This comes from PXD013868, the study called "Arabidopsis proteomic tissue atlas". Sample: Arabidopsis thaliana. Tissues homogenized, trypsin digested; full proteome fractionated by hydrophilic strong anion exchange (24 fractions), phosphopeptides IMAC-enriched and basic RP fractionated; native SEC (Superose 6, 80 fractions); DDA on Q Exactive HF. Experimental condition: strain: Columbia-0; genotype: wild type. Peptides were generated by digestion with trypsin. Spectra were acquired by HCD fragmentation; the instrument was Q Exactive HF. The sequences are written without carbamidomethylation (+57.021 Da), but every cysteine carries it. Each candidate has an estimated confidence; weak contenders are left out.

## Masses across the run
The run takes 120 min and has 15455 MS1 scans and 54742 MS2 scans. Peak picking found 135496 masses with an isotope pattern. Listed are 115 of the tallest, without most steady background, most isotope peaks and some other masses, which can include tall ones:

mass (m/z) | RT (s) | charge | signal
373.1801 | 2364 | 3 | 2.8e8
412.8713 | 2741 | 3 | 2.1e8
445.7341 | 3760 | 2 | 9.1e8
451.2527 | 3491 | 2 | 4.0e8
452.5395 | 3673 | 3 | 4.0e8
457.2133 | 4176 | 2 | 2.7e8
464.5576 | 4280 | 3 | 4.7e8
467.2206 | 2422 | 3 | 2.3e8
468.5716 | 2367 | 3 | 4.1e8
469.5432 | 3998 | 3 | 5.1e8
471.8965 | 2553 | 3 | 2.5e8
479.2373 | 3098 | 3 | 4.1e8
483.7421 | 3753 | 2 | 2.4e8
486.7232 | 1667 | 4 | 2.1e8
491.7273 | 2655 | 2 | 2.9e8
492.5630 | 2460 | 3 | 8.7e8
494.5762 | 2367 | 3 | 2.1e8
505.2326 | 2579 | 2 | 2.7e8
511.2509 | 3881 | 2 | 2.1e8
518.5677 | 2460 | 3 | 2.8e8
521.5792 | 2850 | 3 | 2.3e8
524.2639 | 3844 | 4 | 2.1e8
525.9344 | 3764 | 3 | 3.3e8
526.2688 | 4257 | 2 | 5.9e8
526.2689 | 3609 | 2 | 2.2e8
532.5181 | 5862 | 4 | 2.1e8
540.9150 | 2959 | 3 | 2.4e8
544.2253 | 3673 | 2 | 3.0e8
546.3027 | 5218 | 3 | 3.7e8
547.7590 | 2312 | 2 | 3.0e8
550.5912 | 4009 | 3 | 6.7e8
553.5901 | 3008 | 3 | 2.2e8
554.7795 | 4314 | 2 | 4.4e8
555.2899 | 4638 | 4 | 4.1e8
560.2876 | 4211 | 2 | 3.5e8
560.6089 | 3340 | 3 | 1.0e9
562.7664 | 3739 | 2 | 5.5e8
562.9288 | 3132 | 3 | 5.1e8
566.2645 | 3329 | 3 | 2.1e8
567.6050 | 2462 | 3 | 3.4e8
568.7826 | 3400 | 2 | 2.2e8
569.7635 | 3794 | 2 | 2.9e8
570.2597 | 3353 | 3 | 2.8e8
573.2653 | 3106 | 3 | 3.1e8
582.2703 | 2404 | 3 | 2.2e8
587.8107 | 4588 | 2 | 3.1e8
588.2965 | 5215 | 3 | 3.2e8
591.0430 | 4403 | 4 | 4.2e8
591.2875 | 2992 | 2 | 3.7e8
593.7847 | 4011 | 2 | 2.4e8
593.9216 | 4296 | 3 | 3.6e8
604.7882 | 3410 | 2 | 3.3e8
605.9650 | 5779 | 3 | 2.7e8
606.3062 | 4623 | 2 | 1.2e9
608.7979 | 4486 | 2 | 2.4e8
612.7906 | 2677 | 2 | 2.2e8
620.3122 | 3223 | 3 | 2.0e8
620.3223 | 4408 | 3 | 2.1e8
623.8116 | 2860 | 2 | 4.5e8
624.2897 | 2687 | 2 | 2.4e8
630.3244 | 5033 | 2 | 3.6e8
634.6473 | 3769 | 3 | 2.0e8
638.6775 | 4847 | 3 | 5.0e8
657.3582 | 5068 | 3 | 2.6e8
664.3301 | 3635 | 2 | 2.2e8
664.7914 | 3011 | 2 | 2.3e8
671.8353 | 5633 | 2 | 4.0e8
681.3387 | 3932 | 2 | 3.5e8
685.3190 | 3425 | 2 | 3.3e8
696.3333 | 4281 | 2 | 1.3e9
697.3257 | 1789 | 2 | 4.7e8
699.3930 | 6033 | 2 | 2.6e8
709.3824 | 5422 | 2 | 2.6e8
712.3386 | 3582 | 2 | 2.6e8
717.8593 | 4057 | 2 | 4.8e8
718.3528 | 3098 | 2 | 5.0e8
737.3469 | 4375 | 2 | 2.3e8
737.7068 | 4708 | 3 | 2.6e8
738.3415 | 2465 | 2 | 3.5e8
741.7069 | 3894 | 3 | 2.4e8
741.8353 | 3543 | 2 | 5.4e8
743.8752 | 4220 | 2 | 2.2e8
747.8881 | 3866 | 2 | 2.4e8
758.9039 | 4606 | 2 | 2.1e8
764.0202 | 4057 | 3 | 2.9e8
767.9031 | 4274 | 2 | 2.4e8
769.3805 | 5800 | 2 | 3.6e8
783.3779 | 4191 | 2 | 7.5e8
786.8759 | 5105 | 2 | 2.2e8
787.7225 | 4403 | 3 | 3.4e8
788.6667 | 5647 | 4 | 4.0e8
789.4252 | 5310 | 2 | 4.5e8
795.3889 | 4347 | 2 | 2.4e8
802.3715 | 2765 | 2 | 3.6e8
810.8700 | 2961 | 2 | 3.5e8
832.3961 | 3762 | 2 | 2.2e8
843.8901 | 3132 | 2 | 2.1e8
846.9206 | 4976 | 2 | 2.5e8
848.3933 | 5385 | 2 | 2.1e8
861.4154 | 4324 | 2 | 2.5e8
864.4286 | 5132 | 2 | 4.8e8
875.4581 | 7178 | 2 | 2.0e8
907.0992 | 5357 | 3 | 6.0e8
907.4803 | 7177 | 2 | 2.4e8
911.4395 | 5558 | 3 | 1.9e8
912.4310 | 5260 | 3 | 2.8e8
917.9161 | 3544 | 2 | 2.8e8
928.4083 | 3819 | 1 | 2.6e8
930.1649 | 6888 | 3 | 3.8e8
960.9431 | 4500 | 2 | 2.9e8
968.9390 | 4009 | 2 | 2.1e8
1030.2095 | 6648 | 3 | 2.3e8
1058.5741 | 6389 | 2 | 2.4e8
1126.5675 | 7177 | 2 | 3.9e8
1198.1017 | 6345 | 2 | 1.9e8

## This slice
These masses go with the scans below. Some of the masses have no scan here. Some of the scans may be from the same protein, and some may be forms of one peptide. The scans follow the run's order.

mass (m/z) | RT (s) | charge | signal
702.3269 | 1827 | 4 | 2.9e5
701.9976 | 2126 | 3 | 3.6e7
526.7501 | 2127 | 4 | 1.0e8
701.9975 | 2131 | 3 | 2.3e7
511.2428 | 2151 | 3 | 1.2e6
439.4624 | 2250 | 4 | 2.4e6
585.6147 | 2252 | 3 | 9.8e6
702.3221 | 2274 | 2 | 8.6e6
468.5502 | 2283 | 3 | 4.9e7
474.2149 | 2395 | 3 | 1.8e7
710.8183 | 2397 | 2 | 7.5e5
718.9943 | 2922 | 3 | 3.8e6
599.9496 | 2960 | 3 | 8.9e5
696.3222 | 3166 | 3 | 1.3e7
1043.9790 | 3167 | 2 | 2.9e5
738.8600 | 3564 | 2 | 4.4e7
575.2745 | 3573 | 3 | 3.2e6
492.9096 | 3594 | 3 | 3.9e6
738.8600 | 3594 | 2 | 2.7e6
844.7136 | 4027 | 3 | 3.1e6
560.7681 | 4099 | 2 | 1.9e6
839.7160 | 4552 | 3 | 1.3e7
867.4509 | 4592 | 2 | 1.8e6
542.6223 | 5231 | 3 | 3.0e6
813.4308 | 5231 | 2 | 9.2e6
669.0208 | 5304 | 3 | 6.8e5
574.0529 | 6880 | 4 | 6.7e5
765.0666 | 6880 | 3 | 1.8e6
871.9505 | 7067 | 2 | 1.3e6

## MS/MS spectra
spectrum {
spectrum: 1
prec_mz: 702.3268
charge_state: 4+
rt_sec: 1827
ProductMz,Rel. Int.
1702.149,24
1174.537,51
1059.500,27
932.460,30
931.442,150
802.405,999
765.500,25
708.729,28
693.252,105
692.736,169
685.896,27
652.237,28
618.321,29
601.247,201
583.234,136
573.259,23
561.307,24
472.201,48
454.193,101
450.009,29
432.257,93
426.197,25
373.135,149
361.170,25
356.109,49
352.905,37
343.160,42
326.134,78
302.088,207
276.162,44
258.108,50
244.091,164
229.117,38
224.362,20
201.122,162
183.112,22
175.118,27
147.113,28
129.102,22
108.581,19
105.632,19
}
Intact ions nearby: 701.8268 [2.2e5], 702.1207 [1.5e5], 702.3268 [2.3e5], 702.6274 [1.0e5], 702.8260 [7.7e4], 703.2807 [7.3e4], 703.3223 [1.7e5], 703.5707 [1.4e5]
Ion assignments: [(175.118, "y1"), (276.162, "y2"), (561.307, "y4"), (229.117, "b2"), (343.160, "b3"), (472.201, "b4"), (1174.537, "b11"), (326.134, "b3-NH3"), (454.193, "b4-H2O"), (201.122, "a2")]
Peptide: EVNETAERASSQHSSMQQ[+0.9840]ELERTR isolated at M+2, 40%; EVNETAERASSQ[+0.9840]HSSMQQELERTR isolated at M+2, 20%; EVNETAERASSQHSSMQ[+0.9840]QELERTR isolated at M+2, 20%; EVNETAERASSQHSSMQQELERTR isolated at M+3, 10%
The extra dalton could be deamidation or an isotope peak.

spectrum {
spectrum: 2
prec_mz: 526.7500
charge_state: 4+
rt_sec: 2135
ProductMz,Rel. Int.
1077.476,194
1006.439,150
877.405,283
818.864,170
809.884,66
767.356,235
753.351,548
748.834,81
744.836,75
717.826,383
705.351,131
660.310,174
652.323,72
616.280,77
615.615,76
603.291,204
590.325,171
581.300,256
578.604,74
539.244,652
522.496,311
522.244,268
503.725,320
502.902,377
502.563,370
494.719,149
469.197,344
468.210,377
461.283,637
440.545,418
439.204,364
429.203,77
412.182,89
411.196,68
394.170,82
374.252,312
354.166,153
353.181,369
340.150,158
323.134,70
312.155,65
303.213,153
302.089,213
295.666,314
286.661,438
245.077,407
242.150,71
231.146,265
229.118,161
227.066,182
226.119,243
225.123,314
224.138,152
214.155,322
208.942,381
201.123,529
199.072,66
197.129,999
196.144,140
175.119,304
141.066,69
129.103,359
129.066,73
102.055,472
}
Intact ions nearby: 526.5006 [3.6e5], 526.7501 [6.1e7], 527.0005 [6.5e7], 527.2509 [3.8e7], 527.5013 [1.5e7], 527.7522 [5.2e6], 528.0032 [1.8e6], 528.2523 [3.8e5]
Ion assignments: [(175.119, "y1"), (303.213, "y2"), (374.252, "y3"), (461.283, "y4"), (231.146, "y4^2"), (590.325, "y5"), (295.666, "y5^2"), (705.351, "y6"), (353.181, "y6^2"), (877.405, "y8"), (439.204, "y8^2"), (1006.439, "y9"), (503.725, "y9^2"), (1077.476, "y10"), (539.244, "y10^2"), (603.291, "y11^2"), (660.310, "y12^2"), (440.545, "y12^3"), (717.826, "y13^2"), (753.351, "y14^2"), (502.563, "y14^3"), (809.884, "y15^2"), (578.604, "y16^3"), (242.150, "b2"), (286.661, "y5-H2O^2"), (494.719, "y9-H2O^2"), (744.836, "y14-NH3^2"), (224.138, "b2-H2O"), (225.123, "b2-NH3"), (354.166, "b3-NH3"), (468.210, "b4-H2O"), (469.197, "b4-NH3"), (581.300, "b5-H2O"), (652.323, "b6-H2O"), (767.356, "b7-H2O"), (748.834, "b14-H2O^2"), (214.155, "a2"), (522.244, "precursor-H2O^4"), (522.496, "precursor-NH3^4"), (201.123, "DI-CO internal"), (227.066, "ED-H2O internal"), (229.118, "DI internal"), (245.077, "ED internal"), (102.055, "Imm-E"), (502.902, "y14^3 isotope")]
Peptide: QLEDIADNKAEGDDESAKR, 99%

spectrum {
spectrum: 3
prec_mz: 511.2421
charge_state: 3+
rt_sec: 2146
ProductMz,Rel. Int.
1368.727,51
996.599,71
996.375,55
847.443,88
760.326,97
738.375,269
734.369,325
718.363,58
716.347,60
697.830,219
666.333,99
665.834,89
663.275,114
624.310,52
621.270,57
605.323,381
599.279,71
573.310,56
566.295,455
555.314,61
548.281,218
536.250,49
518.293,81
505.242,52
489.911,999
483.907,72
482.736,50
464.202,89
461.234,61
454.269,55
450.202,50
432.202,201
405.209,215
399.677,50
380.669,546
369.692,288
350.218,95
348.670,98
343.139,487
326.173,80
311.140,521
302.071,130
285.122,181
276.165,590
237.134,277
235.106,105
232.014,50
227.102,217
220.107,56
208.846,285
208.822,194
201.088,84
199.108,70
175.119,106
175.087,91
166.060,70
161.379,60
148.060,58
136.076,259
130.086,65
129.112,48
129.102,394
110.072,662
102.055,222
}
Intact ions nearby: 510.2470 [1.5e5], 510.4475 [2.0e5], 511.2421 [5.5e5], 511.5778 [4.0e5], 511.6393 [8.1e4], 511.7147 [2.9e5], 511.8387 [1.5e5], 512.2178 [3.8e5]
Ion assignments: [(175.119, "y1"), (276.165, "y2"), (405.209, "y3"), (518.293, "y4"), (605.323, "y5"), (734.369, "y6"), (847.443, "y7"), (624.310, "y10^2"), (697.830, "y11^2"), (343.139, "b5^2"), (399.677, "b6^2"), (464.202, "b7^2"), (716.347, "y6-H2O"), (665.834, "y11-CH4SO^2"), (621.270, "b5-CH4SO"), (489.911, "precursor-CH4SO^3"), (505.242, "precursor-H2O^3"), (102.055, "Imm-E"), (110.072, "Imm-H"), (129.112, "Imm-R"), (666.333, "y11-CH4SO^2 isotope")]
Peptide: HM[+15.9949]REDIESIETR, 99%

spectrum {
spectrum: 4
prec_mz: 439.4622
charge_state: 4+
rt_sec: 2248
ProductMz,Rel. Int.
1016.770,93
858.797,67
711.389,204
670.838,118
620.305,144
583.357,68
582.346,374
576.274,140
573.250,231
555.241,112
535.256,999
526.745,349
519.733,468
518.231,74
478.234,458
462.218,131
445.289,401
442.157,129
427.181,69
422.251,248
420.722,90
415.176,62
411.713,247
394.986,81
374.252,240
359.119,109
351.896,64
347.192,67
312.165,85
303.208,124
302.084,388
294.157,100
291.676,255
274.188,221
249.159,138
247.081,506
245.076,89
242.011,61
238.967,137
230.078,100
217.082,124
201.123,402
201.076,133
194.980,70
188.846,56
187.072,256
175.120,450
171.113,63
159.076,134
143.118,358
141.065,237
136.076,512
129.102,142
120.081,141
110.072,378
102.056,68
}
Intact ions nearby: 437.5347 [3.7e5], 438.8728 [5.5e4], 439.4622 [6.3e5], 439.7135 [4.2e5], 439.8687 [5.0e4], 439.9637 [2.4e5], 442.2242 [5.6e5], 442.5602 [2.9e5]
Ion assignments: [(175.120, "y1"), (374.252, "y3"), (445.289, "y4"), (582.346, "y5"), (291.676, "y5^2"), (711.389, "y6"), (420.722, "y7^2"), (478.234, "y8^2"), (535.256, "y9^2"), (620.305, "y11^2"), (670.838, "y12^2"), (187.072, "b2"), (415.176, "b4"), (573.250, "b6"), (347.192, "y6-H2O^2"), (411.713, "y7-H2O^2"), (526.745, "y9-NH3^2"), (555.241, "b6-H2O"), (159.076, "a2"), (143.118, "GI-CO internal"), (171.113, "GI internal"), (217.082, "DE-CO internal"), (230.078, "ND internal"), (245.076, "DE internal"), (359.119, "NDE internal"), (102.056, "Imm-E"), (110.072, "Imm-H")]
Peptide: ADDLTGINDEEHAAKR, 99%

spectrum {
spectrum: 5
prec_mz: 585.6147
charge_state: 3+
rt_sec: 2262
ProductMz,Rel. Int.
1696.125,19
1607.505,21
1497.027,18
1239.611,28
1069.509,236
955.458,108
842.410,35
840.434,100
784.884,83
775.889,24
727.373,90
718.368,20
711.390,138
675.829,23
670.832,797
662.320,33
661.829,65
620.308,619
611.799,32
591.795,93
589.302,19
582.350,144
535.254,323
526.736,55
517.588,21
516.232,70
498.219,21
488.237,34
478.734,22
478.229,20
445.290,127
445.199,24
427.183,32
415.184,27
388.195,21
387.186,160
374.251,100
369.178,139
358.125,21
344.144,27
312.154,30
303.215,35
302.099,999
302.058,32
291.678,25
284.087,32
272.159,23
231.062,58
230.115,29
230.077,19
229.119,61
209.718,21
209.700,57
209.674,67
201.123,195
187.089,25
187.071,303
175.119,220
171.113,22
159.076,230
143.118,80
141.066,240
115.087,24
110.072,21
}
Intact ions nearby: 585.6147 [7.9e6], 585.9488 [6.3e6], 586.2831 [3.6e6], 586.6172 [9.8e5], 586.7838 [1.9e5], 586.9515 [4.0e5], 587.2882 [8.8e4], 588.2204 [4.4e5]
Same neutral mass as scan 4, in a different charge state and at about the same time. The peaks in common include scan 4's y4, y5, y5^2, y6, y8^2, y9^2, y11^2 and y12^2.
Ion assignments: [(175.119, "y1"), (303.215, "y2"), (374.251, "y3"), (445.290, "y4"), (582.350, "y5"), (291.678, "y5^2"), (711.390, "y6"), (840.434, "y7"), (955.458, "y8"), (478.229, "y8^2"), (1069.509, "y9"), (535.254, "y9^2"), (591.795, "y10^2"), (1239.611, "y11"), (620.308, "y11^2"), (670.832, "y12^2"), (727.373, "y13^2"), (784.884, "y14^2"), (842.410, "y15^2"), (187.071, "b2"), (302.099, "b3"), (415.184, "b4"), (516.232, "b5"), (526.736, "y9-NH3^2"), (611.799, "y11-NH3^2"), (661.829, "y12-H2O^2"), (662.320, "y12-NH3^2"), (718.368, "y13-H2O^2"), (775.889, "y14-H2O^2"), (284.087, "b3-H2O"), (498.219, "b5-H2O"), (159.076, "a2"), (387.186, "a4"), (488.237, "a5"), (143.118, "GI-CO internal"), (171.113, "GI internal"), (201.123, "DL-CO internal"), (229.119, "DL internal"), (230.077, "ND internal"), (231.062, "DD internal"), (272.159, "LTG internal"), (344.144, "DDL internal"), (110.072, "Imm-H"), (478.734, "y8^2 isotope")]
Peptide: ADDLTGINDEEHAAKR, 99%

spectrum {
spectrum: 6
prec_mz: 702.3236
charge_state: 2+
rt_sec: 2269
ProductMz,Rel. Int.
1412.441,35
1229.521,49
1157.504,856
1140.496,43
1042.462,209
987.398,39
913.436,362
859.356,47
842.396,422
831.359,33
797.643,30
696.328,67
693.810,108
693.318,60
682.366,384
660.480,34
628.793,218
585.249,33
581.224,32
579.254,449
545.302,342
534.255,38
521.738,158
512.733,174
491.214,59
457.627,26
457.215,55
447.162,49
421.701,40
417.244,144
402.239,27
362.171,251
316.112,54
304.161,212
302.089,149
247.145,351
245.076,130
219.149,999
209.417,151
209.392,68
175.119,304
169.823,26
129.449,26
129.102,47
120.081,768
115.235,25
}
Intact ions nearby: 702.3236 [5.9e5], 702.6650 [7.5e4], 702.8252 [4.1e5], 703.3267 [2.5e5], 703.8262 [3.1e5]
Ion assignments: [(175.119, "y1"), (304.161, "y2"), (417.244, "y3"), (545.302, "y4"), (682.366, "y5"), (842.396, "y6"), (421.701, "y6^2"), (913.436, "y7"), (457.215, "y7^2"), (1042.462, "y8"), (521.738, "y8^2"), (1157.504, "y9"), (579.254, "y9^2"), (628.793, "y10^2"), (247.145, "b2"), (362.171, "b3"), (491.214, "b4"), (859.356, "b7"), (987.398, "b8"), (1229.521, "b10"), (512.733, "y8-H2O^2"), (1140.496, "y9-NH3"), (219.149, "a2"), (693.318, "precursor-H2O^2"), (693.810, "precursor-NH3^2"), (245.076, "DE internal"), (316.112, "DEA internal"), (120.081, "Imm-F")]
Peptide: FVDEACHQIER, 99%

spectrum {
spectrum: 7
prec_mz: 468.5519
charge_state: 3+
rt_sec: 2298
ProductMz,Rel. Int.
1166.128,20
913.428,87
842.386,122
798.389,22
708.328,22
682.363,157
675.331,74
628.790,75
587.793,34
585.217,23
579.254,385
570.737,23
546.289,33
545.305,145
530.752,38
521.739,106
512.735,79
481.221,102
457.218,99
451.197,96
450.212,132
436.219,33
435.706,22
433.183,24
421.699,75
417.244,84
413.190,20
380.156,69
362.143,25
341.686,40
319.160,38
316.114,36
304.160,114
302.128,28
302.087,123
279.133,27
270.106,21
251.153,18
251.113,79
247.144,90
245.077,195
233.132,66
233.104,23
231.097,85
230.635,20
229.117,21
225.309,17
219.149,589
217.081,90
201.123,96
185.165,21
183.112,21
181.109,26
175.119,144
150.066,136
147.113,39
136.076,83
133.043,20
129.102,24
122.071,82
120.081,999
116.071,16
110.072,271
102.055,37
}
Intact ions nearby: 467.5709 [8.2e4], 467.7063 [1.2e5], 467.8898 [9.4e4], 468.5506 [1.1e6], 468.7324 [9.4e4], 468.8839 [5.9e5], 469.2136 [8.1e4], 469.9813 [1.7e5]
The same neutral mass as scan 6, in a different charge state and at about the same time. Shared peaks include that scan's y5, y6, y6^2, y7, y7^2, y8^2, y9^2 and y10^2.
Ion assignments: [(175.119, "y1"), (304.160, "y2"), (417.244, "y3"), (545.305, "y4"), (682.363, "y5"), (341.686, "y5^2"), (842.386, "y6"), (421.699, "y6^2"), (913.428, "y7"), (457.218, "y7^2"), (521.739, "y8^2"), (579.254, "y9^2"), (628.790, "y10^2"), (247.144, "b2"), (413.190, "y6-NH3^2"), (512.735, "y8-H2O^2"), (570.737, "y9-NH3^2"), (219.149, "a2"), (217.081, "DE-CO internal"), (245.077, "DE internal"), (316.114, "DEA internal"), (102.055, "Imm-E"), (110.072, "Imm-H"), (120.081, "Imm-F"), (133.043, "Imm-C(cam)")]
Peptide: FVDEACHQIER, 99%

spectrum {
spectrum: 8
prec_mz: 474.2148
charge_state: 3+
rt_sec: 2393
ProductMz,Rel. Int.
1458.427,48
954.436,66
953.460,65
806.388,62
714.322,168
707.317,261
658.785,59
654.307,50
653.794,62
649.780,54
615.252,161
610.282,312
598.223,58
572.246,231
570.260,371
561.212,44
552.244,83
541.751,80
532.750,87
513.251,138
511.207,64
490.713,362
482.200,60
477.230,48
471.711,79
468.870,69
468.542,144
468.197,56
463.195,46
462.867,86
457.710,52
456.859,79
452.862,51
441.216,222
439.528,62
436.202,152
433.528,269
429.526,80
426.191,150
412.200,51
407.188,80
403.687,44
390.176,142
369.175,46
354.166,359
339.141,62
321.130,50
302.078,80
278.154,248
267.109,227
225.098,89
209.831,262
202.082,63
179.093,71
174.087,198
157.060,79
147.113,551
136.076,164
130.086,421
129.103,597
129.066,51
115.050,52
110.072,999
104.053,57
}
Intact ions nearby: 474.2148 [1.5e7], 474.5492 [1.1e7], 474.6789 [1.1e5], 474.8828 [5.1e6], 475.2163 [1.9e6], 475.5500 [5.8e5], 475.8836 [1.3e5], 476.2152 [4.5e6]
Ion assignments: [(147.113, "y1"), (278.154, "y2"), (441.216, "y3"), (570.260, "y4"), (707.317, "y5"), (354.166, "y5^2"), (806.388, "y6"), (953.460, "y7"), (477.230, "y7^2"), (541.751, "y8^2"), (610.282, "y9^2"), (407.188, "y9^3"), (653.794, "y10^2"), (436.202, "y10^3"), (202.082, "b2"), (339.141, "b3"), (615.252, "b5"), (714.322, "b6"), (426.191, "b7^2"), (490.713, "b8^2"), (572.246, "b9^2"), (129.103, "y1-H2O"), (130.086, "y1-NH3"), (552.244, "y4-H2O"), (532.750, "y8-H2O^2"), (321.130, "b3-H2O"), (598.223, "b5-NH3"), (482.200, "b8-NH3^2"), (174.087, "a2"), (468.542, "precursor-NH3^3"), (225.098, "SH internal"), (267.109, "HE internal"), (561.212, "HEYM internal"), (104.053, "Imm-M"), (110.072, "Imm-H"), (136.076, "Imm-Y")]
Peptide: NSHEFVHEYMK, 99%

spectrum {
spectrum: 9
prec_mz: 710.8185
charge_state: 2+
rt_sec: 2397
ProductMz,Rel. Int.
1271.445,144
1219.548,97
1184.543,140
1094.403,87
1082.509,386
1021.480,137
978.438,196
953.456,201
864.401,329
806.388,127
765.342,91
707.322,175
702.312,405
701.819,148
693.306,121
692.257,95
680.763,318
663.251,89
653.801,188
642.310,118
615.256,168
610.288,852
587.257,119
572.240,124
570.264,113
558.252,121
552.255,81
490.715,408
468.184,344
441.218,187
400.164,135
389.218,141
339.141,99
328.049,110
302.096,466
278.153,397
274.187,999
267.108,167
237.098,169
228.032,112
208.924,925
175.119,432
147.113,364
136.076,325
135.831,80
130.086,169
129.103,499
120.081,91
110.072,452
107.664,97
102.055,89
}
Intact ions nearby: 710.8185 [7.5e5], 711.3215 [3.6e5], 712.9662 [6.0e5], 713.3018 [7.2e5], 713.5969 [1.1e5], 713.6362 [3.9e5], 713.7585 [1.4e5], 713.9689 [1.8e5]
The same neutral mass as scan 8, at another charge and at about the same time. The peaks in common include that scan's y2, y3, y4, y5, y6, y7, y9^2 and y10^2.
Ion assignments: [(147.113, "y1"), (278.153, "y2"), (441.218, "y3"), (570.264, "y4"), (707.322, "y5"), (806.388, "y6"), (953.456, "y7"), (1082.509, "y8"), (1219.548, "y9"), (610.288, "y9^2"), (653.801, "y10^2"), (339.141, "b3"), (468.184, "b4"), (615.256, "b5"), (490.715, "b8^2"), (572.240, "b9^2"), (129.103, "y1-H2O"), (130.086, "y1-NH3"), (552.255, "y4-H2O"), (587.257, "a5"), (701.819, "precursor-H2O^2"), (702.312, "precursor-NH3^2"), (267.108, "HE internal"), (102.055, "Imm-E"), (110.072, "Imm-H"), (120.081, "Imm-F"), (136.076, "Imm-Y")]
Peptide: NSHEFVHEYMK, 99%

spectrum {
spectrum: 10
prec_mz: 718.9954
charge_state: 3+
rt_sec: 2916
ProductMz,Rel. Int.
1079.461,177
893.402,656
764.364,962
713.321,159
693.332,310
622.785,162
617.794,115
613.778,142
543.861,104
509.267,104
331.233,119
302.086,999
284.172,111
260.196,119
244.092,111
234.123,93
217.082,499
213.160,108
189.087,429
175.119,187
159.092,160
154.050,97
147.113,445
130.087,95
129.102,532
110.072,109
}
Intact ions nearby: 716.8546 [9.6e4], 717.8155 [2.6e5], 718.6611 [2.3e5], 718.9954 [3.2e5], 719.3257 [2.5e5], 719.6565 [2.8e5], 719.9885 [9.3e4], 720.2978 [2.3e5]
Ion assignments: [(147.113, "y1"), (260.196, "y2"), (331.233, "y3"), (693.332, "y6"), (764.364, "y7"), (893.402, "y8"), (1079.461, "y9"), (217.082, "b2"), (129.102, "y1-H2O"), (130.087, "y1-NH3"), (622.785, "b10-NH3^2"), (189.087, "a2"), (244.092, "EN internal"), (159.092, "Imm-W")]
Peptide: SENEKEKETWEASCDALK isolated at M+1, 90%

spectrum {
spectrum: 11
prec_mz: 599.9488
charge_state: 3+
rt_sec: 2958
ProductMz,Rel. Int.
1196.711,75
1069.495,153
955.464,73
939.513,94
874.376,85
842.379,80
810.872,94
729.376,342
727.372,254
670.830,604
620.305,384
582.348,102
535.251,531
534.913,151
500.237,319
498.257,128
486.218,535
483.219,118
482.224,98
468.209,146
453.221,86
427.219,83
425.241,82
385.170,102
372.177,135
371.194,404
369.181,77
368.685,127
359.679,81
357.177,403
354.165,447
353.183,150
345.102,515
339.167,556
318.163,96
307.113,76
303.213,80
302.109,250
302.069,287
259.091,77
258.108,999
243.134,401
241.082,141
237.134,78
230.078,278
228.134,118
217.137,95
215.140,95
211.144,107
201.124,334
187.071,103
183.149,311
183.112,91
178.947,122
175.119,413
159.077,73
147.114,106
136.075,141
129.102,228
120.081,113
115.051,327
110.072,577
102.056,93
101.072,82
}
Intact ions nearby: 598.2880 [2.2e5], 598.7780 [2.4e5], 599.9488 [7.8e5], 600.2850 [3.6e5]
Against scan 5, the neutral mass is about 43.00 Da heavier. Recurring here: scan 5's y2, y5, y8, y9, y9^2, y11^2, y12^2 and y13^2. Moved by the same mass: scan 5's b2 to 230.078, b3 to 345.102.
Ion assignments: [(175.119, "y1"), (303.213, "y2"), (582.348, "y5"), (955.464, "y8"), (1069.495, "y9"), (535.251, "y9^2"), (620.305, "y11^2"), (670.830, "y12^2"), (727.372, "y13^2"), (115.051, "b1"), (230.078, "b2"), (345.102, "b3"), (102.056, "Imm-E"), (110.072, "Imm-H")]
Peptide: [+43.0058]-ADDLTGINDEEHAAKR, 85%

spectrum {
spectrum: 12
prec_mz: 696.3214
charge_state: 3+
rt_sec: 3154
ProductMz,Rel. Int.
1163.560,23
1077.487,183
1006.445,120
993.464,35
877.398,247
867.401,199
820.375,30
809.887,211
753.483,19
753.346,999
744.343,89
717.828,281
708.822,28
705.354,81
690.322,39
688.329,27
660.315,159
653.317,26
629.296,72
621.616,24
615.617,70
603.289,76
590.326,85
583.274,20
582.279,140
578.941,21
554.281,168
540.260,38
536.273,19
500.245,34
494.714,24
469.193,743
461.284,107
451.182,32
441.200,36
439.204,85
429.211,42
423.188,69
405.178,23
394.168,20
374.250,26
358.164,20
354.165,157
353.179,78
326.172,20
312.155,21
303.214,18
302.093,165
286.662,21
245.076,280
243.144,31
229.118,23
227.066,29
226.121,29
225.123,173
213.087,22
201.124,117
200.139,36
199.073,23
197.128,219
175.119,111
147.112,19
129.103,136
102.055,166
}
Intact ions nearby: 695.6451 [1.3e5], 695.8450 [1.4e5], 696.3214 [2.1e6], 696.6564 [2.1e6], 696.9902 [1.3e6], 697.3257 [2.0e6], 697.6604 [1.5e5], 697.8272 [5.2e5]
Relative to scan 2, this peptide measures about 17.03 Da lighter. Recurring here: that scan's y8^2, y9, y10, y11^2, y12^2, y13^2, y14^2 and y15^2. Moved by the same mass: that scan's b2 to 225.123.
Ion assignments: [(175.119, "y1"), (303.214, "y2"), (374.250, "y3"), (461.284, "y4"), (590.326, "y5"), (705.354, "y6"), (353.179, "y6^2"), (820.375, "y7"), (877.398, "y8"), (439.204, "y8^2"), (1006.445, "y9"), (1077.487, "y10"), (603.289, "y11^2"), (660.315, "y12^2"), (717.828, "y13^2"), (753.346, "y14^2"), (809.887, "y15^2"), (867.401, "y16^2"), (621.616, "y17^3"), (225.123, "b2"), (354.165, "b3"), (469.193, "b4"), (582.279, "b5"), (653.317, "b6"), (286.662, "y5-H2O^2"), (688.329, "y6-NH3"), (494.714, "y9-H2O^2"), (708.822, "y13-H2O^2"), (744.343, "y14-H2O^2"), (451.182, "b4-H2O"), (993.464, "b9-NH3"), (197.128, "a2"), (326.172, "a3"), (441.200, "a4"), (554.281, "a5"), (690.322, "precursor-H2O^3"), (200.139, "KA internal"), (201.124, "DI-CO internal"), (227.066, "ED-H2O internal"), (229.118, "DI internal"), (243.144, "NK internal"), (245.076, "ED internal"), (358.164, "LED internal"), (429.211, "ADNK internal"), (102.055, "Imm-E")]
Peptide: [-17.0265]-QLEDIADNKAEGDDESAKR, 99%

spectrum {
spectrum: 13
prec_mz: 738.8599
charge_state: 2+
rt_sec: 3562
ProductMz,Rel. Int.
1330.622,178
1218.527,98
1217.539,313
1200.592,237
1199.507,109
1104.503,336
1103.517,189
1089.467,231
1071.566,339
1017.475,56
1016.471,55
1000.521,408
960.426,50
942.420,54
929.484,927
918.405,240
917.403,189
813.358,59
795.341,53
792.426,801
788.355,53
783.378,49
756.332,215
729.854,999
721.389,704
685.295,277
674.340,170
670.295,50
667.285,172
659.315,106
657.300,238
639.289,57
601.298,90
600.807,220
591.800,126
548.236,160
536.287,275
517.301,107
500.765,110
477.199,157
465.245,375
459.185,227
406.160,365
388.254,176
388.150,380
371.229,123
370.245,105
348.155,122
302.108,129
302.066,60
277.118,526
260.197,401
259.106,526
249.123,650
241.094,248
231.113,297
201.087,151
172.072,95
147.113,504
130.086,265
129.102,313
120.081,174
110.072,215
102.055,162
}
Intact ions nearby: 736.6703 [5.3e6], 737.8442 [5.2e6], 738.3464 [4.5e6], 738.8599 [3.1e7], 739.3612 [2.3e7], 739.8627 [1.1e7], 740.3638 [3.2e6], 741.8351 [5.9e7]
Ion assignments: [(147.113, "y1"), (260.197, "y2"), (388.254, "y3"), (517.301, "y4"), (721.389, "y6"), (792.426, "y7"), (929.484, "y8"), (465.245, "y8^2"), (1000.521, "y9"), (500.765, "y9^2"), (1071.566, "y10"), (536.287, "y10^2"), (1200.592, "y11"), (600.807, "y11^2"), (674.340, "y12^2"), (277.118, "b2"), (406.160, "b3"), (477.199, "b4"), (548.236, "b5"), (685.295, "b6"), (756.332, "b7"), (813.358, "b8"), (960.426, "b9"), (1089.467, "b10"), (1217.539, "b11"), (1330.622, "b12"), (129.102, "y1-H2O"), (130.086, "y1-NH3"), (370.245, "y3-H2O"), (371.229, "y3-NH3"), (591.800, "y11-H2O^2"), (259.106, "b2-H2O"), (388.150, "b3-H2O"), (459.185, "b4-H2O"), (667.285, "b6-H2O"), (795.341, "b8-H2O"), (942.420, "b9-H2O"), (1199.507, "b11-H2O"), (657.300, "b12-NH3^2"), (102.055, "a1"), (249.123, "a2"), (729.854, "precursor-H2O^2"), (201.087, "EA internal"), (348.155, "FEA internal"), (110.072, "Imm-H"), (120.081, "Imm-F")]
Peptide: EFEAAHAGFEQLK, 99%
Further peaks fit a co-eluting peptide: GNSLSVEEASYYR (2+), giving b2 172.072, y5 659.315, y6 788.355, y7 917.403, y8 1016.471

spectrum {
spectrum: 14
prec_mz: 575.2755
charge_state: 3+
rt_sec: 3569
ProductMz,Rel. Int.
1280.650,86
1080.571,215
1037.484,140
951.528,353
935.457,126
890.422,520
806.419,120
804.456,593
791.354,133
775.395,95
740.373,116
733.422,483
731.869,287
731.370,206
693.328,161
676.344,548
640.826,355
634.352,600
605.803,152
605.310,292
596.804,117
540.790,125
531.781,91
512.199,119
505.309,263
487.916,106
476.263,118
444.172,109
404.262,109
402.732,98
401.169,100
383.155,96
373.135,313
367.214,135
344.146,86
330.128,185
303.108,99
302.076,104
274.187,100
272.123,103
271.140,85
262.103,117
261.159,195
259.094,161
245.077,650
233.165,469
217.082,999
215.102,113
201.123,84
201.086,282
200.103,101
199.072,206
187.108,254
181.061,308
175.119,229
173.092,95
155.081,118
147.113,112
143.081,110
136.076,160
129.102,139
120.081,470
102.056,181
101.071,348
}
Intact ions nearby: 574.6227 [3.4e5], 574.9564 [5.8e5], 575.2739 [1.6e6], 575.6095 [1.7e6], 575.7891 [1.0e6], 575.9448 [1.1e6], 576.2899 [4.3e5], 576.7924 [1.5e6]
Ion assignments: [(175.119, "y1"), (404.262, "y3"), (505.309, "y4"), (634.352, "y5"), (733.422, "y6"), (367.214, "y6^2"), (804.456, "y7"), (402.732, "y7^2"), (951.528, "y8"), (476.263, "y8^2"), (1080.571, "y9"), (540.790, "y9^2"), (605.310, "y10^2"), (1280.650, "y11"), (640.826, "y11^2"), (676.344, "y12^2"), (740.373, "y13^2"), (245.077, "b2"), (373.135, "b3"), (444.172, "b4"), (531.781, "y9-H2O^2"), (731.370, "y13-H2O^2"), (731.869, "y13-NH3^2"), (217.082, "a2"), (143.081, "AA internal"), (173.092, "AE-CO internal"), (200.103, "QA internal"), (201.086, "AE internal"), (259.094, "EE internal"), (271.140, "QAA internal"), (272.123, "AAE internal"), (330.128, "AEE internal"), (401.169, "AAEE internal"), (101.071, "Imm-Q"), (102.056, "Imm-E"), (120.081, "Imm-F")]
Peptide: DEQAAEEFAVETTKR, 99%

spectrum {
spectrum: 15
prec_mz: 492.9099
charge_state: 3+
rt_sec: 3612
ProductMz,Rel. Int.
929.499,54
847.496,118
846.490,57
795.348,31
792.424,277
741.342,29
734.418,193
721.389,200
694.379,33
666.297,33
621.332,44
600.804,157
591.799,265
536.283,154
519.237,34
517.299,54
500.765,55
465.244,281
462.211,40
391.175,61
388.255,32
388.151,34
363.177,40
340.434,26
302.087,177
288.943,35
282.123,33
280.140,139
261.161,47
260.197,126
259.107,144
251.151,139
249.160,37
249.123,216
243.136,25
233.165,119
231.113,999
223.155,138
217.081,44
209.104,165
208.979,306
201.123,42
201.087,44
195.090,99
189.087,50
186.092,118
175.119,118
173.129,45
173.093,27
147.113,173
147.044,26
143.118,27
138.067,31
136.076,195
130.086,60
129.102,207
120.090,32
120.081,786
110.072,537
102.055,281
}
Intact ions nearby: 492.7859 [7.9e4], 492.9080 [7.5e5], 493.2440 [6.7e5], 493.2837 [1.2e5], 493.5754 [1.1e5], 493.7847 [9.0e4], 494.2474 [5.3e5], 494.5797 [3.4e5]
The same neutral mass as scan 13, in a different charge state. Shared peaks include that scan's y3, y4, y6, y7, y8^2, y9^2, y10^2 and y11^2.
Ion assignments: [(147.113, "y1"), (260.197, "y2"), (388.255, "y3"), (517.299, "y4"), (721.389, "y6"), (792.424, "y7"), (465.244, "y8^2"), (500.765, "y9^2"), (536.283, "y10^2"), (600.804, "y11^2"), (129.102, "y1-H2O"), (130.086, "y1-NH3"), (591.799, "y11-H2O^2"), (259.107, "b2-H2O"), (388.151, "b3-H2O"), (795.348, "b8-H2O"), (102.055, "a1"), (249.123, "a2"), (173.093, "EA-CO internal"), (201.087, "EA internal"), (209.104, "AH internal"), (280.140, "AAH internal"), (110.072, "Imm-H"), (120.081, "Imm-F")]
Peptide: EFEAAHAGFEQLK, 99%

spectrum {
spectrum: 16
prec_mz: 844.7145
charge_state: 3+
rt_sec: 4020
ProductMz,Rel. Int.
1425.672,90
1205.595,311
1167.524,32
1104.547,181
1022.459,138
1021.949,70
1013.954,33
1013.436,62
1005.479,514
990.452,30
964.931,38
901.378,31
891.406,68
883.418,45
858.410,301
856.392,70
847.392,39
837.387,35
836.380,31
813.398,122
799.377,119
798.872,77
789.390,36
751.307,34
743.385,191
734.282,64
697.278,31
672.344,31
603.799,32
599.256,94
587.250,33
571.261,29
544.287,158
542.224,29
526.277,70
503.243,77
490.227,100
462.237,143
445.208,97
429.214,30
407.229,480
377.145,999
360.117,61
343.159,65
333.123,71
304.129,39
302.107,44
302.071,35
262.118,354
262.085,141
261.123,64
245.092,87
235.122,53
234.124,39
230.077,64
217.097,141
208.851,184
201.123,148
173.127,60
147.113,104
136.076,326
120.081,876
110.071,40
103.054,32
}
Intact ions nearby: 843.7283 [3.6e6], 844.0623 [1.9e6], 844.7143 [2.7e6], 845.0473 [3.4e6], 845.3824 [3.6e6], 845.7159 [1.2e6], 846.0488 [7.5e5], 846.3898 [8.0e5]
Ion assignments: [(147.113, "y1"), (407.229, "y3"), (544.287, "y4"), (672.344, "y5"), (743.385, "y6"), (858.410, "y7"), (1005.479, "y8"), (503.243, "y8^2"), (1104.547, "y9"), (1205.595, "y10"), (1425.672, "y12"), (798.872, "y14^2"), (964.931, "y17^2"), (1021.949, "y18^2"), (262.118, "b2"), (377.145, "b3"), (490.227, "b4"), (751.307, "b6"), (526.277, "y4-H2O"), (1013.436, "y18-NH3^2"), (245.092, "b2-NH3"), (360.117, "b3-NH3"), (587.250, "b5-NH3"), (734.282, "b6-NH3"), (234.124, "a2"), (462.237, "a4"), (173.127, "TV-CO internal"), (201.123, "TV internal"), (230.077, "ND internal"), (261.123, "PY internal"), (262.085, "NM[+15.9949] internal"), (333.123, "NM[+15.9949]A internal"), (343.159, "NDI internal"), (110.071, "Imm-H"), (120.081, "Imm-F"), (136.076, "Imm-Y"), (799.377, "y14^2 isotope"), (1022.459, "y18^2 isotope")]
Peptide: FNDINM[+15.9949]ANGNGYTVFDAQHPYK, 99%

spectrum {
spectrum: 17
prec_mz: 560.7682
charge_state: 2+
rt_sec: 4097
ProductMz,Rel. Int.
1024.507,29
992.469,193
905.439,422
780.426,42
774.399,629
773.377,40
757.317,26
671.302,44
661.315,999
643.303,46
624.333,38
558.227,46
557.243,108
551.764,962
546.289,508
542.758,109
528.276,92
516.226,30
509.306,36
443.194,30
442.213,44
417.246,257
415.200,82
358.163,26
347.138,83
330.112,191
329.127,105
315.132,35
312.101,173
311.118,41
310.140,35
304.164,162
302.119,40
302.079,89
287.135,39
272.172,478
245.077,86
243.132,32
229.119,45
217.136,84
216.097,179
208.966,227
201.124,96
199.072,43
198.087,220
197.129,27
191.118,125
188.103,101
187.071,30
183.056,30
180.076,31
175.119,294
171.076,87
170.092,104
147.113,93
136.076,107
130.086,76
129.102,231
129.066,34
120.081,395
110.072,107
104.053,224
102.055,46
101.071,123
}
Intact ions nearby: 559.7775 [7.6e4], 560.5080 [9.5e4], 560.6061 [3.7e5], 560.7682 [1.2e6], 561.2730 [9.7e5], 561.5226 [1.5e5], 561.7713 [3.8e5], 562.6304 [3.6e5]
Ion assignments: [(175.119, "y1"), (304.164, "y2"), (417.246, "y3"), (546.289, "y4"), (661.315, "y5"), (774.399, "y6"), (905.439, "y7"), (992.469, "y8"), (216.097, "b2"), (347.138, "b3"), (287.135, "y2-NH3"), (528.276, "y4-H2O"), (643.303, "y5-H2O"), (198.087, "b2-H2O"), (199.072, "b2-NH3"), (329.127, "b3-H2O"), (330.112, "b3-NH3"), (442.213, "b4-H2O"), (443.194, "b4-NH3"), (557.243, "b5-H2O"), (558.227, "b5-NH3"), (101.071, "a1"), (188.103, "a2"), (551.764, "precursor-H2O^2"), (201.124, "LD-CO internal"), (229.119, "LD internal"), (243.132, "EI internal"), (245.077, "DE internal"), (358.163, "LDE internal"), (102.055, "Imm-E"), (104.053, "Imm-M")]
Peptide: QSMLDEIER, 99%

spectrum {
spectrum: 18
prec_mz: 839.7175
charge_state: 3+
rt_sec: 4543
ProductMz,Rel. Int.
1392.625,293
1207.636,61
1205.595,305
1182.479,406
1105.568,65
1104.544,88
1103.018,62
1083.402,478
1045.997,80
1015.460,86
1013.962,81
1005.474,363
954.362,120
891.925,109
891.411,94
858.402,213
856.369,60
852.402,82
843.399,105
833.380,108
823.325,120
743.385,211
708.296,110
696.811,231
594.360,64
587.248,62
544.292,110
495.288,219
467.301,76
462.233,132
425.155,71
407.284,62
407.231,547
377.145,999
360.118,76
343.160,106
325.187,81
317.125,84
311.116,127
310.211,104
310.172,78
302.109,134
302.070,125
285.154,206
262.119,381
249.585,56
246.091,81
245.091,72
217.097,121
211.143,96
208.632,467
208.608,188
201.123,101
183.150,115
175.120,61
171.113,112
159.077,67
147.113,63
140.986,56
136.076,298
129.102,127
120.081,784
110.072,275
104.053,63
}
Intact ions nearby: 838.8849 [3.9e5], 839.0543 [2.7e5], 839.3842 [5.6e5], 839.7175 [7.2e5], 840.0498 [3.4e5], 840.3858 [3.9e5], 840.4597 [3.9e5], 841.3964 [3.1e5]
Ion assignments: [(147.113, "y1"), (310.172, "y2"), (407.231, "y3"), (544.292, "y4"), (743.385, "y6"), (858.402, "y7"), (1005.474, "y8"), (1104.544, "y9"), (1205.595, "y10"), (891.411, "y16^2"), (1013.962, "y18^2"), (262.119, "b2"), (377.145, "b3"), (129.102, "y1-H2O"), (245.091, "b2-NH3"), (360.118, "b3-NH3"), (587.248, "b5-NH3"), (833.380, "precursor-H2O^3"), (201.123, "TV internal"), (246.091, "NM internal"), (317.125, "NMA internal"), (343.160, "NDI internal"), (104.053, "Imm-M"), (110.072, "Imm-H"), (120.081, "Imm-F"), (136.076, "Imm-Y")]
Peptide: FNDINMANGNGYTVFDAQHPYK isolated at M+1, 98%

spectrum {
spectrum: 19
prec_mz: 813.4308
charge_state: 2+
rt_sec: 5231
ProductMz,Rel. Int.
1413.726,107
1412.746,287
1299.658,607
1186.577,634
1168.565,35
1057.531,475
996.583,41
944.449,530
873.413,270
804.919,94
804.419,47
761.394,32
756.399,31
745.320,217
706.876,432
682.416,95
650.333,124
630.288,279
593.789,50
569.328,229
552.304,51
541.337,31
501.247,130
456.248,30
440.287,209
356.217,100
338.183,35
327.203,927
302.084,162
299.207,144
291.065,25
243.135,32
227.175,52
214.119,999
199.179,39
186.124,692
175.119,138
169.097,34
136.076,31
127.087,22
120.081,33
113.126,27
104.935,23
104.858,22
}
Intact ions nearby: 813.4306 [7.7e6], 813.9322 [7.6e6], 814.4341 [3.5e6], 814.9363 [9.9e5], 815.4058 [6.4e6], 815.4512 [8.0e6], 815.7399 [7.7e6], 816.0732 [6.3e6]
Ion assignments: [(175.119, "y1"), (338.183, "y2"), (501.247, "y3"), (630.288, "y4"), (745.320, "y5"), (873.413, "y6"), (944.449, "y7"), (1057.531, "y8"), (1186.577, "y9"), (593.789, "y9^2"), (1299.658, "y10"), (650.333, "y10^2"), (1412.746, "y11"), (706.876, "y11^2"), (214.119, "b2"), (327.203, "b3"), (440.287, "b4"), (569.328, "b5"), (682.416, "b6"), (996.583, "b9"), (1168.565, "y9-H2O"), (552.304, "b5-NH3"), (186.124, "a2"), (299.207, "a3"), (541.337, "a5"), (804.419, "precursor-H2O^2"), (804.919, "precursor-NH3^2"), (199.179, "LL-CO internal"), (227.175, "LL internal"), (243.135, "LE internal"), (356.217, "LLE internal"), (136.076, "Imm-Y")]
Peptide: NVLLELAKDEYYR, 99%

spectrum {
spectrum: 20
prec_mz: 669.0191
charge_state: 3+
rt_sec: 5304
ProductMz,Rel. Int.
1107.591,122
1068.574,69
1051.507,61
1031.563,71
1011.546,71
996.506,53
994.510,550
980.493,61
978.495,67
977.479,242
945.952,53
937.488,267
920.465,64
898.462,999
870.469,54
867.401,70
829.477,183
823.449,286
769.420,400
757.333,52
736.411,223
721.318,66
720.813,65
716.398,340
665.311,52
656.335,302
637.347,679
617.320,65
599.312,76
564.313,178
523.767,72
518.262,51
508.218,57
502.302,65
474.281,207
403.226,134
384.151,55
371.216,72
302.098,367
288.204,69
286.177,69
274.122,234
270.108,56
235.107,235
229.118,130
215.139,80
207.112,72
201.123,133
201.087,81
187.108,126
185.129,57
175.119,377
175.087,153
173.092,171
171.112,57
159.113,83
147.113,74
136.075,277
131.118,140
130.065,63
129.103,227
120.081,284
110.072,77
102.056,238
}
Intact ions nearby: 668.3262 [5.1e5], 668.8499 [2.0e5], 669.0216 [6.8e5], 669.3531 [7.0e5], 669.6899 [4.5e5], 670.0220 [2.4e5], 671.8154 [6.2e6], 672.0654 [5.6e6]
Ion assignments: [(175.119, "y1"), (288.204, "y2"), (474.281, "y3"), (637.347, "y4"), (736.411, "y5"), (823.449, "y6"), (937.488, "y7"), (994.510, "y8"), (1107.591, "y9"), (599.312, "b5"), (656.335, "b6"), (769.420, "b7"), (898.462, "b8"), (1011.546, "b9"), (1068.574, "b10"), (403.226, "y6-H2O^2"), (920.465, "y7-NH3"), (977.479, "y8-NH3"), (870.469, "a8"), (159.113, "SV-CO internal"), (171.112, "GL internal"), (173.092, "EA-CO internal"), (187.108, "SV internal"), (201.087, "EA internal"), (102.056, "Imm-E"), (136.075, "Imm-Y")]
Peptide: LREAEGLEIGNSVYWIR, 99%

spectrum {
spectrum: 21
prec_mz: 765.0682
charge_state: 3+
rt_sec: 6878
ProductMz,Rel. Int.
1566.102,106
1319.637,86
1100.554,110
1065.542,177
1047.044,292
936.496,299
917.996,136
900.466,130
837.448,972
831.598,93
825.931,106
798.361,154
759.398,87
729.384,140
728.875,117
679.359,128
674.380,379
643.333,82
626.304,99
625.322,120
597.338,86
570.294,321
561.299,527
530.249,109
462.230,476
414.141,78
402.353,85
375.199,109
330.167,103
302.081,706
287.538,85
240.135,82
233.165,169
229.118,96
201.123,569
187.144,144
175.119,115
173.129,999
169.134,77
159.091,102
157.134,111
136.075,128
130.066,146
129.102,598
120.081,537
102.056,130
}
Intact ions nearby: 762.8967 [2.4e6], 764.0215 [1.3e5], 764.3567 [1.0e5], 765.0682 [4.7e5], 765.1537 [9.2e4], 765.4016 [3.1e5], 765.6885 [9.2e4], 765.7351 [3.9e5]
Ion assignments: [(175.119, "y1"), (375.199, "y3"), (462.230, "y4"), (561.299, "y5"), (674.380, "y6"), (837.448, "y7"), (936.496, "y8"), (1065.542, "y9"), (597.338, "y10^2"), (825.931, "y14^2"), (917.996, "y16^2"), (1047.044, "y18^2"), (201.123, "b2"), (330.167, "b3"), (530.249, "b5"), (643.333, "b6"), (900.466, "b8"), (1100.554, "b10"), (679.359, "b12^2"), (728.875, "b13^2"), (625.322, "b6-H2O"), (173.129, "a2"), (759.398, "precursor-NH3^3"), (229.118, "EV internal"), (102.056, "Imm-E"), (136.075, "Imm-Y")]
Peptide: SLEEALKEAEKEVYLVSAER, 99%

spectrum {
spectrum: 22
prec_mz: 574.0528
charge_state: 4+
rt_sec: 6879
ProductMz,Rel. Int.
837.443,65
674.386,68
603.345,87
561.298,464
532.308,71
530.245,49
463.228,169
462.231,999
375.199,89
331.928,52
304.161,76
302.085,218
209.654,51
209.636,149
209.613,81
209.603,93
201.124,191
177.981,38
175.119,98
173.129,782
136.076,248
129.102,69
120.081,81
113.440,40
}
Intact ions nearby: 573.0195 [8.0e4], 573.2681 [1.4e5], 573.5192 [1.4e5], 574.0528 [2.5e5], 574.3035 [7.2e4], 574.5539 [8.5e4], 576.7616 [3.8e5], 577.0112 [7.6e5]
Same neutral mass as scan 21, in a different charge state and at about the same time. The peaks in common include scan 21's b2, b5, y1, y3, y4, y5, y6 and y7.
Ion assignments: [(175.119, "y1"), (304.161, "y2"), (375.199, "y3"), (462.231, "y4"), (561.298, "y5"), (674.386, "y6"), (837.443, "y7"), (201.124, "b2"), (530.245, "b5"), (173.129, "a2"), (136.076, "Imm-Y")]
Peptide: SLEEALKEAEKEVYLVSAER, 90%

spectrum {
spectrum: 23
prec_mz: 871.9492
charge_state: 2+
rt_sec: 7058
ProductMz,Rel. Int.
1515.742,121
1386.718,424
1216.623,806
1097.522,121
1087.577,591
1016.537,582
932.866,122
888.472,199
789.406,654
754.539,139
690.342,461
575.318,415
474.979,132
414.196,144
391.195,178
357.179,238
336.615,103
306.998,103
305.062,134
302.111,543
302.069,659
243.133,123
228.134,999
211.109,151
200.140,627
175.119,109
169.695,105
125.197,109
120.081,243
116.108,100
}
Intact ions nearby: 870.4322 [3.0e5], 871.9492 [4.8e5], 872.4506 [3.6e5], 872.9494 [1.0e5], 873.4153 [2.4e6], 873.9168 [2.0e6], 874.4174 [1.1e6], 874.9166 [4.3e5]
Ion assignments: [(175.119, "y1"), (391.195, "y3"), (575.318, "y5"), (690.342, "y6"), (789.406, "y7"), (888.472, "y8"), (1016.537, "y9"), (1087.577, "y10"), (1216.623, "y11"), (1386.718, "y13"), (1515.742, "y14"), (228.134, "b2"), (357.179, "b3"), (414.196, "b4"), (211.109, "b2-NH3"), (200.140, "a2"), (243.133, "LE internal")]
Peptide: NLEGLEAQVVDALSER, 99%

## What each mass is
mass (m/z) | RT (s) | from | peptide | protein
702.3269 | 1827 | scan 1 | EVNETAERASSQHSSMQQ[+0.9840]ELERTR isolated at M+2 (uncertain) | GRIP
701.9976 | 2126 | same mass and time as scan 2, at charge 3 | QLEDIADNKAEGDDESAKR | NAI2
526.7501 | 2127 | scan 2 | QLEDIADNKAEGDDESAKR | NAI2
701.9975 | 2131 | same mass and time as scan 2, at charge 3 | QLEDIADNKAEGDDESAKR | NAI2
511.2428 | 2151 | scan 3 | HM[+15.9949]REDIESIETR | SEC3A
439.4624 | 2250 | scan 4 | ADDLTGINDEEHAAKR | NAI2
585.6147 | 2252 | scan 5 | ADDLTGINDEEHAAKR | NAI2
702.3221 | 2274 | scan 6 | FVDEACHQIER | SEC3A
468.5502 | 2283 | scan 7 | FVDEACHQIER | SEC3A
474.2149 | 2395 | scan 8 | NSHEFVHEYMK | At3g20650
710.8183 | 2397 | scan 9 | NSHEFVHEYMK | At3g20650
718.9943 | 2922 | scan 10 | SENEKEKETWEASCDALK isolated at M+1 | GRIP
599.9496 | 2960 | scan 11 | [+43.0058]-ADDLTGINDEEHAAKR | NAI2
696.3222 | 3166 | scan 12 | [-17.0265]-QLEDIADNKAEGDDESAKR | NAI2
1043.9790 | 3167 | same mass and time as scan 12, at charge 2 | [-17.0265]-QLEDIADNKAEGDDESAKR | NAI2
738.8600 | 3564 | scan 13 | EFEAAHAGFEQLK | NAI2
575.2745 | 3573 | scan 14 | DEQAAEEFAVETTKR | NAI2
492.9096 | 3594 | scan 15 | EFEAAHAGFEQLK | NAI2
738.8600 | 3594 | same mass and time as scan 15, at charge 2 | EFEAAHAGFEQLK | NAI2
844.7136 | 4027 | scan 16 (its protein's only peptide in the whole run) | FNDINM[+15.9949]ANGNGYTVFDAQHPYK | ATR2 (rests on one peptide)
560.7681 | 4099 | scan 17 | QSMLDEIER | NAI2
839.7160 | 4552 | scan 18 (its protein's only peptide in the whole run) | FNDINMANGNGYTVFDAQHPYK isolated at M+1 | ATR2 (rests on one peptide)
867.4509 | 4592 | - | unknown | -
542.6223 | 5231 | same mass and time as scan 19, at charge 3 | NVLLELAKDEYYR | phosphoglucomutase (alpha-D-glucose-1,6-bisphosphate-dependent) (A0A7G2DSK9)
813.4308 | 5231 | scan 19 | NVLLELAKDEYYR | phosphoglucomutase (alpha-D-glucose-1,6-bisphosphate-dependent) (A0A7G2DSK9)
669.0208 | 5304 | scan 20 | LREAEGLEIGNSVYWIR | At3g20650
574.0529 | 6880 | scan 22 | SLEEALKEAEKEVYLVSAER | GRIP
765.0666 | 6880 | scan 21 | SLEEALKEAEKEVYLVSAER | GRIP
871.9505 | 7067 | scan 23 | NLEGLEAQVVDALSER | GRIP

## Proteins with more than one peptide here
- Scans 1, 10, 21, 22 and 23: 4 peptides of Protein GRIP (GRIP, Q8S2T0). These scans cover residues 185-208, 292-307, 358-375 and 460-479 of its 788 residues.
- Scans 2, 4, 5, 11, 12, 13, 14, 15 and 17: 5 peptides of TSA1-like protein (NAI2, Q9LSB4). These scans cover residues 158-170, 187-195, 209-224, 322-340 and 745-759 of its 772 residues.
- Scans 3, 6 and 7: 2 peptides of Exocyst complex component SEC3A (SEC3A, Q9SX85). These scans cover residues 283-294 and 654-664 of its 887 residues.
- Scans 8, 9 and 20: 2 peptides of mRNA cap guanine-N(7) methyltransferase 1 (At3g20650, Q9LHQ7). These scans cover residues 216-232 and 288-298 of its 370 residues.